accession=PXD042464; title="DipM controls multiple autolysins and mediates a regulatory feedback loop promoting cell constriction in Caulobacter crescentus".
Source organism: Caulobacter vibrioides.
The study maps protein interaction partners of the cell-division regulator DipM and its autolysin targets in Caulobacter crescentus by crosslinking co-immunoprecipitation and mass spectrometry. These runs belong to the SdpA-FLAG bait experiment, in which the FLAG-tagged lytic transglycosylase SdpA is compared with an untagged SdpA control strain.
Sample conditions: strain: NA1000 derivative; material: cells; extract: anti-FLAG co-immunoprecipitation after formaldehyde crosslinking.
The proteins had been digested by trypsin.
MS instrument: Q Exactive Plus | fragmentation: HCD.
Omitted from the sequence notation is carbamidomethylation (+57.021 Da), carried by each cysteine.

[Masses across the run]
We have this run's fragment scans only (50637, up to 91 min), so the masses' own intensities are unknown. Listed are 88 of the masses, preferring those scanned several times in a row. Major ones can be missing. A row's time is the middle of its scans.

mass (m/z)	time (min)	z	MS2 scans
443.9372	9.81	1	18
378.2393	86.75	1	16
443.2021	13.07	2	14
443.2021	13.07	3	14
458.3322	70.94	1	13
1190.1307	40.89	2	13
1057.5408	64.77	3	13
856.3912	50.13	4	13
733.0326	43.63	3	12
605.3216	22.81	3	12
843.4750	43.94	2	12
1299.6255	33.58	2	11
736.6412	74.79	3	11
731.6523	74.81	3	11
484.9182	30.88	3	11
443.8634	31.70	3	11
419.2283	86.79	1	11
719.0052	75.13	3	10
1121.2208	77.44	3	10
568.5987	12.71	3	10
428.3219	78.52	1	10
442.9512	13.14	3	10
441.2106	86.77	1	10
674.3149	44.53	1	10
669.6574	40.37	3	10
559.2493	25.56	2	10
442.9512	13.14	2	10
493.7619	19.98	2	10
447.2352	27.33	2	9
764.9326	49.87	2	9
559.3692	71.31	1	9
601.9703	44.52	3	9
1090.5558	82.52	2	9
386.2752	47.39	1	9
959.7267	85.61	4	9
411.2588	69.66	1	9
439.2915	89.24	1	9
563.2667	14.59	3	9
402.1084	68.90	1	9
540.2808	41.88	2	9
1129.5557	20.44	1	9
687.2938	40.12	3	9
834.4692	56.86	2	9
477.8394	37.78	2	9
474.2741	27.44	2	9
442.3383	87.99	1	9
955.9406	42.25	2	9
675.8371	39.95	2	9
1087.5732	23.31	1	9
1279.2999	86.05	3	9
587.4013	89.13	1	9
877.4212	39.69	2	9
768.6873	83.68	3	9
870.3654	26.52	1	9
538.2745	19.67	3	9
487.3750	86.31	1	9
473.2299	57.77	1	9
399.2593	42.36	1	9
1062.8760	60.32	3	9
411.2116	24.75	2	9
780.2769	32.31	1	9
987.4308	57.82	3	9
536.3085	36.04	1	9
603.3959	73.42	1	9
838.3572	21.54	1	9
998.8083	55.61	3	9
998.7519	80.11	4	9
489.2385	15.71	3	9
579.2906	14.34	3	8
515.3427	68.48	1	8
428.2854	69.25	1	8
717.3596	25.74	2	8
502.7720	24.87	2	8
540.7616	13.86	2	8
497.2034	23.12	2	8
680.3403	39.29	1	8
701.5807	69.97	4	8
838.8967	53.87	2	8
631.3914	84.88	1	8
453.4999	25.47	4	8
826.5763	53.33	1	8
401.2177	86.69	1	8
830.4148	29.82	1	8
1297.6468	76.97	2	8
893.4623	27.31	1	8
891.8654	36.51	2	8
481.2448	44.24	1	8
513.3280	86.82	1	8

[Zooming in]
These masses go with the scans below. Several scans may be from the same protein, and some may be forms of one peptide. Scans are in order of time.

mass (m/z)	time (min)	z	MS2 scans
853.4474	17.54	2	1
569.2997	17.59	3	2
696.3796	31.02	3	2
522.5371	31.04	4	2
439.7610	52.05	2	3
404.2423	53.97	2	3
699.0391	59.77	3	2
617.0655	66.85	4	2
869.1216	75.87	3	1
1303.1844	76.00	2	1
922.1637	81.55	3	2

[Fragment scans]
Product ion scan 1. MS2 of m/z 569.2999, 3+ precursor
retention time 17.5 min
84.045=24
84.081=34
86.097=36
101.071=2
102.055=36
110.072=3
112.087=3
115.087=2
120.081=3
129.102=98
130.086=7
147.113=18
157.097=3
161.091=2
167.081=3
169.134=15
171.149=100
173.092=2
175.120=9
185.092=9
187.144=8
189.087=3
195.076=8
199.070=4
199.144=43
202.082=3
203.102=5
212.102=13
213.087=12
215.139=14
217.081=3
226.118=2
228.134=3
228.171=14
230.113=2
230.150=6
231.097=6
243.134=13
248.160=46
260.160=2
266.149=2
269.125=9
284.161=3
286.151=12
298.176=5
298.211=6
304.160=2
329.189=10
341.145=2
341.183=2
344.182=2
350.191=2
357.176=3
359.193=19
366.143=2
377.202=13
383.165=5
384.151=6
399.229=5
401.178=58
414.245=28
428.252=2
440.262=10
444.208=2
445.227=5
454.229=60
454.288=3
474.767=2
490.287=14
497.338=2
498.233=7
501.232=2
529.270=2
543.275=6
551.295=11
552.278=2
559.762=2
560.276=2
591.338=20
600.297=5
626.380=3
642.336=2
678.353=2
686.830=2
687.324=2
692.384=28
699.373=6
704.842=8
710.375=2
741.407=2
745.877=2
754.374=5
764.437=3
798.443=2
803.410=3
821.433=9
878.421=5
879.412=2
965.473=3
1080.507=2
Identified fragments:
m/z 147.113: y1
m/z 248.160: y2
m/z 377.202: y3
m/z 490.287: y4
m/z 591.338: y5
m/z 692.384: y6
m/z 821.433: y7
m/z 965.473: y9
m/z 1080.507: y10
m/z 704.842: y13++
m/z 754.374: y14++
m/z 199.144: b2
m/z 298.211: b3
m/z 497.338: b5
m/z 626.380: b6
m/z 741.407: b7
m/z 798.443: b8
m/z 129.102: y1-H2O
m/z 130.086: y1-NH3
m/z 230.150: y2-H2O
m/z 359.193: y3-H2O
m/z 803.410: y7-H2O
m/z 745.877: y14-NH3++
m/z 600.297: b12-NH3++
m/z 171.149: a2
m/z 344.182: int TLE
m/z 428.252: int VKAE
m/z 444.208: int KAED
m/z 445.227: int ETTL
m/z 84.045: imm(E-H2O)
m/z 84.081: imm(K-NH3)
m/z 86.097: imm(L/I)
m/z 102.055: imm(E)
Top candidate: VVVKAEDGSETTLETK (0.99)
Source protein: Dihydrolipoyl dehydrogenase (CCNA_00346, A0A0H3C3C8)

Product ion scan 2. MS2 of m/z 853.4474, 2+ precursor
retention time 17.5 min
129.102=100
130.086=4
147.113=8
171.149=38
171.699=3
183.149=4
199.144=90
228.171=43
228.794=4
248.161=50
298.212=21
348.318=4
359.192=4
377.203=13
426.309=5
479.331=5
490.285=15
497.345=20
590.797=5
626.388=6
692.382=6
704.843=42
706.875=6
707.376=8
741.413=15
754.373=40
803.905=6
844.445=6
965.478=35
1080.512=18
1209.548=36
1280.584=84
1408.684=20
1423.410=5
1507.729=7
The same neutral mass as scan 1, in a different charge state and at about the same time. Recurring here: scan 1's y2, y3, y4, y6, y9, y10, y13++ and y14++.
Identified fragments:
m/z 147.113: y1
m/z 248.161: y2
m/z 377.203: y3
m/z 490.285: y4
m/z 692.382: y6
m/z 965.478: y9
m/z 1080.512: y10
m/z 1209.548: y11
m/z 1280.584: y12
m/z 1408.684: y13
m/z 704.843: y13++
m/z 754.373: y14++
m/z 803.905: y15++
m/z 199.144: b2
m/z 298.212: b3
m/z 426.309: b4
m/z 497.345: b5
m/z 626.388: b6
m/z 741.413: b7
m/z 129.102: y1-H2O
m/z 130.086: y1-NH3
m/z 359.192: y3-H2O
m/z 479.331: b5-H2O
m/z 171.149: a2
m/z 844.445: parent-H2O++
m/z 228.171: int VK
Top candidate: VVVKAEDGSETTLETK (0.99)
Source protein: Dihydrolipoyl dehydrogenase (CCNA_00346, A0A0H3C3C8)

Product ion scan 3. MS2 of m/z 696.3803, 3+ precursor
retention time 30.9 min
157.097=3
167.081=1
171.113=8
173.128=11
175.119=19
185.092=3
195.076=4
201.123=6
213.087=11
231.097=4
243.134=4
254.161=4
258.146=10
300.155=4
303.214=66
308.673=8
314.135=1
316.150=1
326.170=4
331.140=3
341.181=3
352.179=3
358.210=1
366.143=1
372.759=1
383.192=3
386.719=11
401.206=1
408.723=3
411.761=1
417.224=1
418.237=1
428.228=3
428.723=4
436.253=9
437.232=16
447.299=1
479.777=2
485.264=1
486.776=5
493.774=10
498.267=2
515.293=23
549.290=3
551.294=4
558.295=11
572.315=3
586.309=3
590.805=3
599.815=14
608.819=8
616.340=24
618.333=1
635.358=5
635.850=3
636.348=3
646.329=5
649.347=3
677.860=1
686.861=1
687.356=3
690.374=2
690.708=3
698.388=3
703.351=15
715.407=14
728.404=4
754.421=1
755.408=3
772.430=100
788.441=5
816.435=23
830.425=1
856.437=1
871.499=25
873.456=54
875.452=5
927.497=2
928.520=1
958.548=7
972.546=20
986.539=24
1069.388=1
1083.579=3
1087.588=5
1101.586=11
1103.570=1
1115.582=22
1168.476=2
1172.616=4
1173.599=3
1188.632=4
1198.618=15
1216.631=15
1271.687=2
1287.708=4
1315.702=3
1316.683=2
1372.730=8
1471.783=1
Identified fragments:
m/z 175.119: y1
m/z 303.214: y2
m/z 418.237: y3
m/z 515.293: y4
m/z 616.340: y5
m/z 308.673: y5++
m/z 715.407: y6
m/z 358.210: y6++
m/z 772.430: y7
m/z 386.719: y7++
m/z 871.499: y8
m/z 436.253: y8++
m/z 972.546: y9
m/z 486.776: y9++
m/z 1101.586: y10
m/z 551.294: y10++
m/z 1271.687: y12
m/z 636.348: y12++
m/z 254.161: b2
m/z 417.224: b3
m/z 646.329: b5
m/z 703.351: b6
m/z 352.179: b6++
m/z 816.435: b7
m/z 408.723: b7++
m/z 873.456: b8
m/z 437.232: b8++
m/z 986.539: b9
m/z 493.774: b9++
m/z 1115.582: b10
m/z 558.295: b10++
m/z 1216.631: b11
m/z 608.819: b11++
m/z 1315.702: b12
m/z 1372.730: b13
m/z 686.861: b13++
m/z 1471.783: b14
m/z 498.267: y4-NH3
m/z 698.388: y6-NH3
m/z 754.421: y7-H2O
m/z 755.408: y7-NH3
m/z 1083.579: y10-H2O
m/z 856.437: b8-NH3
m/z 428.228: b8-H2O++
m/z 428.723: b8-NH3++
m/z 485.264: b9-NH3++
m/z 549.290: b10-H2O++
m/z 1198.618: b11-H2O
m/z 599.815: b11-H2O++
m/z 649.347: b12-H2O++
m/z 677.860: b13-H2O++
m/z 618.333: a5
m/z 788.441: a7
m/z 958.548: a9
m/z 1087.588: a10
m/z 1188.632: a11
m/z 1287.708: a12
m/z 690.374: parent-H2O+++
m/z 690.708: parent-NH3+++
m/z 157.097: int VG
m/z 171.113: int GL
m/z 173.128: int TV-CO
m/z 185.092: int PD-CO
m/z 201.123: int TV
m/z 213.087: int PD
m/z 231.097: int ET
m/z 243.134: int LE
m/z 258.146: int TVG
m/z 300.155: int GLE
m/z 314.135: int TPD
m/z 341.181: int PDK
Top candidate: RPYTQGLGLETVGVTPDKR (0.99)
Source protein: Dihydrolipoyl dehydrogenase (CCNA_00346, A0A0H3C3C8)

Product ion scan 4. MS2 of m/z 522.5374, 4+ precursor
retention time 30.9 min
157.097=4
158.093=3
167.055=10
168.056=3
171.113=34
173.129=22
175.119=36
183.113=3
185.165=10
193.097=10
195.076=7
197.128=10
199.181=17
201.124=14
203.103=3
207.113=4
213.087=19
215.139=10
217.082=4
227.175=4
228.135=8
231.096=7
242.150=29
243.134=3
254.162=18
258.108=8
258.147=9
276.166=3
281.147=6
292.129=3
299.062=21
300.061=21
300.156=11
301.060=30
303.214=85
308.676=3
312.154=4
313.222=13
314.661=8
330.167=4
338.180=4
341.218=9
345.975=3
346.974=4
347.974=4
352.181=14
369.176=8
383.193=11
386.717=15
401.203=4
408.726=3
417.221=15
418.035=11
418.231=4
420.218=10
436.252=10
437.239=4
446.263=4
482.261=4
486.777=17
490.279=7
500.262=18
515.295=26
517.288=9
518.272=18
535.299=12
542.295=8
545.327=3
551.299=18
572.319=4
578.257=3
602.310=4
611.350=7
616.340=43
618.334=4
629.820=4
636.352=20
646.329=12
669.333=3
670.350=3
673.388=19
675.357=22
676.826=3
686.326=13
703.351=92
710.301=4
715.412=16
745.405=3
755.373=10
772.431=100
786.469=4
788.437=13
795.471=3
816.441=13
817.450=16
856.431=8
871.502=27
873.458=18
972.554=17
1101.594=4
The same neutral mass as scan 3, at another charge and at about the same time. The peaks in common include that scan's y7++, y8, y8++, y9, y9++, y10, y10++ and y12++.
Identified fragments:
m/z 175.119: y1
m/z 303.214: y2
m/z 515.295: y4
m/z 258.147: y4++
m/z 616.340: y5
m/z 308.676: y5++
m/z 715.412: y6
m/z 772.431: y7
m/z 386.717: y7++
m/z 871.502: y8
m/z 436.252: y8++
m/z 972.554: y9
m/z 486.777: y9++
m/z 1101.594: y10
m/z 551.299: y10++
m/z 636.352: y12++
m/z 254.162: b2
m/z 417.221: b3
m/z 518.272: b4
m/z 646.329: b5
m/z 703.351: b6
m/z 352.181: b6++
m/z 816.441: b7
m/z 408.726: b7++
m/z 873.458: b8
m/z 437.239: b8++
m/z 158.093: y1-NH3
m/z 300.156: y5-NH3++
m/z 542.295: y10-H2O++
m/z 500.262: b4-H2O
m/z 314.661: b5-H2O++
m/z 686.326: b6-NH3
m/z 856.431: b8-NH3
m/z 490.279: a4
m/z 618.334: a5
m/z 675.357: a6
m/z 788.437: a7
m/z 157.097: int VG
m/z 171.113: int GL
m/z 173.129: int TV-CO
m/z 183.113: int TV-H2O
m/z 201.124: int TV
m/z 203.103: int ET-CO
m/z 213.087: int PD
m/z 215.139: int LE-CO
m/z 228.135: int GLG
m/z 231.096: int ET
m/z 243.134: int LE
m/z 312.154: int ETV-H2O
m/z 330.167: int ETV
m/z 341.218: int GLGL
m/z 401.203: int GLET
Top candidate: RPYTQGLGLETVGVTPDKR (0.99)
Source protein: Dihydrolipoyl dehydrogenase (CCNA_00346, A0A0H3C3C8)

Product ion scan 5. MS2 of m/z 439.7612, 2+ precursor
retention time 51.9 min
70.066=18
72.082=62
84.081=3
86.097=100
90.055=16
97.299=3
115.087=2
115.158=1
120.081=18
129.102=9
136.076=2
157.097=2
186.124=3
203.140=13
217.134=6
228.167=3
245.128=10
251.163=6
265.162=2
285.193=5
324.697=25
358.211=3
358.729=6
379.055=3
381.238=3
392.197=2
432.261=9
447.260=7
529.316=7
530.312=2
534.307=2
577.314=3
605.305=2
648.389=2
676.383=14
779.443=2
Identified fragments:
m/z 90.055: y1
m/z 203.140: y2
m/z 447.260: y4
m/z 779.443: y7
m/z 157.097: b2
m/z 285.193: b3
m/z 432.261: b4
m/z 529.316: b5
m/z 265.162: b5++
m/z 676.383: b6
m/z 129.102: a2
m/z 648.389: a6
m/z 186.124: int GK
m/z 217.134: int FP-CO
m/z 245.128: int FP
m/z 358.211: int PFL
m/z 392.197: int FPF
m/z 70.066: imm(P)
m/z 72.082: imm(V)
m/z 84.081: imm(K-NH3)
m/z 86.097: imm(L/I)
m/z 120.081: imm(F)
Top candidate: VGKFPFLA (0.99)
Source protein: Dihydrolipoyl dehydrogenase (CCNA_00346, A0A0H3C3C8)

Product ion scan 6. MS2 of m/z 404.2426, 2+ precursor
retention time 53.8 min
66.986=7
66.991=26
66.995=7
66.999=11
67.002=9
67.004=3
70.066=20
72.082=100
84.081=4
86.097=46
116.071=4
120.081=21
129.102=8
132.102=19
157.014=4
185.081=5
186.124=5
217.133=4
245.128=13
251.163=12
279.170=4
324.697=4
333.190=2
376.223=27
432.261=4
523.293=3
Against scan 5, the neutral mass is about 71.04 Da lighter. The peaks in common include scan 5's b4. Shifted by that mass: scan 5's y2 to 132.102 (y1 here), y4 to 376.223 (y3 here).
Identified fragments:
m/z 132.102: y1
m/z 279.170: y2
m/z 376.223: y3
m/z 523.293: y4
m/z 432.261: b4
m/z 129.102: a2
m/z 186.124: int GK
m/z 217.133: int FP-CO
m/z 245.128: int FP
m/z 333.190: int GKF
m/z 70.066: imm(P)
m/z 72.082: imm(V)
m/z 84.081: imm(K-NH3)
m/z 86.097: imm(L/I)
m/z 120.081: imm(F)
Top candidate: VGKFPFL (0.95)
Source protein: Dihydrolipoyl dehydrogenase (CCNA_00346, A0A0H3C3C8)

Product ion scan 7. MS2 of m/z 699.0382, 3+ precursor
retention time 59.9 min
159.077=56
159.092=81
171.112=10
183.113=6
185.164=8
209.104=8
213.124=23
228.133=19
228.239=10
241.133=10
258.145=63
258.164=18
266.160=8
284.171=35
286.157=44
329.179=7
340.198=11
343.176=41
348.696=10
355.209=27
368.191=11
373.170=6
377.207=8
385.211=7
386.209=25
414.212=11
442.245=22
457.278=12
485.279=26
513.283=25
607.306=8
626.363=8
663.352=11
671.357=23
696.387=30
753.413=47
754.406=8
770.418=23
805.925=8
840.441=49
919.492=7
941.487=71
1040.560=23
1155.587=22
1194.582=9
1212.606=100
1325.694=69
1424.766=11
Identified fragments:
m/z 284.171: y2
m/z 355.209: y3
m/z 696.387: y6
m/z 348.696: y6++
m/z 753.413: y7
m/z 377.207: y7++
m/z 840.441: y8
m/z 941.487: y9
m/z 1040.560: y10
m/z 1155.587: y11
m/z 1212.606: y12
m/z 1325.694: y13
m/z 663.352: y13++
m/z 1424.766: y14
m/z 805.925: y15++
m/z 919.492: y18++
m/z 159.077: b2
m/z 258.145: b3
m/z 329.179: b4
m/z 386.209: b5
m/z 485.279: b6
m/z 671.357: b7
m/z 770.418: b8
m/z 266.160: y2-H2O
m/z 1194.582: y12-H2O
m/z 368.191: b5-H2O
m/z 457.278: a6
m/z 171.112: int VA
m/z 209.104: int AH
m/z 228.133: int GVA
m/z 286.157: int VW
m/z 343.176: int GVW
m/z 373.170: int GDVT
m/z 385.211: int VIGD
m/z 414.212: int AGVW
m/z 442.245: int GVWV
m/z 159.092: imm(W)
Top candidate: TGVAGVWVIGDVTSGPMLAHK (0.99)
Source protein: Dihydrolipoyl dehydrogenase (CCNA_00346, A0A0H3C3C8)

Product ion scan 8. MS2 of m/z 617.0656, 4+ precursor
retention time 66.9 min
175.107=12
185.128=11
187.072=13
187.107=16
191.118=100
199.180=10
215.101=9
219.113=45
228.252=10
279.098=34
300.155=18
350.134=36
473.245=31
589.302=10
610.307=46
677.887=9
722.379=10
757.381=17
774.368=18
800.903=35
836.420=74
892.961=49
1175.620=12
Identified fragments:
m/z 473.245: y5
m/z 610.307: y6
m/z 757.381: y14++
m/z 800.903: y15++
m/z 836.420: y16++
m/z 892.961: y17++
m/z 219.113: b2
m/z 191.118: a2
m/z 185.128: int AL
m/z 187.072: int DA
m/z 279.098: int YD
m/z 300.155: int DAL
m/z 350.134: int YDA
Top candidate: AFYDALLASAGFRPLFDHPSGGR (0.90)
Source protein: Glyoxalase family protein (CCNA_00157, A0A0H3C5B2)

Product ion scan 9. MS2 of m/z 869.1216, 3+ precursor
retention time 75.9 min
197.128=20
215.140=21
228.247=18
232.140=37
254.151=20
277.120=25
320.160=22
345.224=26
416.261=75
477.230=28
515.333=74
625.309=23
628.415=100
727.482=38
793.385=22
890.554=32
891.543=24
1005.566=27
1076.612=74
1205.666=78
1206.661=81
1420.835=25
Identified fragments:
m/z 232.140: y2
m/z 345.224: y3
m/z 416.261: y4
m/z 515.333: y5
m/z 628.415: y6
m/z 727.482: y7
m/z 890.554: y8
m/z 1005.566: y9
m/z 1076.612: y10
m/z 1205.666: y11
m/z 477.230: b4
m/z 197.128: int PV
m/z 215.140: int TI
m/z 277.120: int FE
m/z 1206.661: y11 M+1
Top candidate: LSFEPVAGGEAQTIEADYVLVAIGR (0.90)
Source protein: Dihydrolipoyl dehydrogenase (CCNA_00346, A0A0H3C3C8)

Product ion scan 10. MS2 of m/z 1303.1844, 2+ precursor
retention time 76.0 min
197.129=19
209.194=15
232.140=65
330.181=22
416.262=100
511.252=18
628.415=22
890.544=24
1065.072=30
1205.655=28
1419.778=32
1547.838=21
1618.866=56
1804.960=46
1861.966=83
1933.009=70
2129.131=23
The same neutral mass as scan 9, at another charge and at about the same time. Recurring here: scan 9's y2, y4, y6, y8 and y11.
Identified fragments:
m/z 232.140: y2
m/z 416.262: y4
m/z 628.415: y6
m/z 890.544: y8
m/z 1205.655: y11
m/z 1419.778: y13
m/z 1547.838: y14
m/z 1618.866: y15
m/z 1804.960: y17
m/z 1861.966: y18
m/z 1933.009: y19
m/z 2129.131: y21
m/z 1065.072: y21++
m/z 330.181: b3-H2O
m/z 197.129: int PV
m/z 511.252: int PVAGGE
Top candidate: LSFEPVAGGEAQTIEADYVLVAIGR (0.99)
Source protein: Dihydrolipoyl dehydrogenase (CCNA_00346, A0A0H3C3C8)

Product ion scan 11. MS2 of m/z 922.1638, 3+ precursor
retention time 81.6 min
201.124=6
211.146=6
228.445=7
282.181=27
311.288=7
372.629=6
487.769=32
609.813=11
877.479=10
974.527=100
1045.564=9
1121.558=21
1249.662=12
Identified fragments:
m/z 877.479: y9
m/z 974.527: y10
m/z 487.769: y10++
m/z 1045.564: y11
m/z 1249.662: y13
m/z 201.124: b2
m/z 1121.558: b12
m/z 211.146: int PI
m/z 282.181: int PIA
Top candidate: VTSGGFAPSLGFPIAIGFAPPAYAAVGTK (0.60); alternatively other (0.40)
Source protein: aminomethyltransferase (gcvT, A0A0H3CD57), if the peptide is right

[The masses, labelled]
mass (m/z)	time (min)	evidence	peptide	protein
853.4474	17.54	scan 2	VVVKAEDGSETTLETK	Dihydrolipoyl dehydrogenase (A0A0H3C3C8)
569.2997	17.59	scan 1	VVVKAEDGSETTLETK	Dihydrolipoyl dehydrogenase (A0A0H3C3C8)
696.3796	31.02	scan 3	RPYTQGLGLETVGVTPDKR	Dihydrolipoyl dehydrogenase (A0A0H3C3C8)
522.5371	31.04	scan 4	RPYTQGLGLETVGVTPDKR	Dihydrolipoyl dehydrogenase (A0A0H3C3C8)
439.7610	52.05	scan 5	VGKFPFLA	Dihydrolipoyl dehydrogenase (A0A0H3C3C8)
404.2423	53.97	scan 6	VGKFPFL	Dihydrolipoyl dehydrogenase (A0A0H3C3C8)
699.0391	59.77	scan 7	TGVAGVWVIGDVTSGPMLAHK	Dihydrolipoyl dehydrogenase (A0A0H3C3C8)
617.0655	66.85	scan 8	AFYDALLASAGFRPLFDHPSGGR	Glyoxalase family protein (A0A0H3C5B2)
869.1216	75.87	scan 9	LSFEPVAGGEAQTIEADYVLVAIGR	Dihydrolipoyl dehydrogenase (A0A0H3C3C8)
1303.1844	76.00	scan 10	LSFEPVAGGEAQTIEADYVLVAIGR	Dihydrolipoyl dehydrogenase (A0A0H3C3C8)
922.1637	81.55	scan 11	VTSGGFAPSLGFPIAIGFAPPAYAAVGTK (uncertain)	gcvT, if the peptide is right

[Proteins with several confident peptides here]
- Scans 1, 2, 3, 4, 5, 6, 7, 9 and 10: 6 peptides of Dihydrolipoyl dehydrogenase (CCNA_00346, A0A0H3C3C8). These scans cover residues 123-138, 250-293, 303-323 and 376-383 of its 466 residues.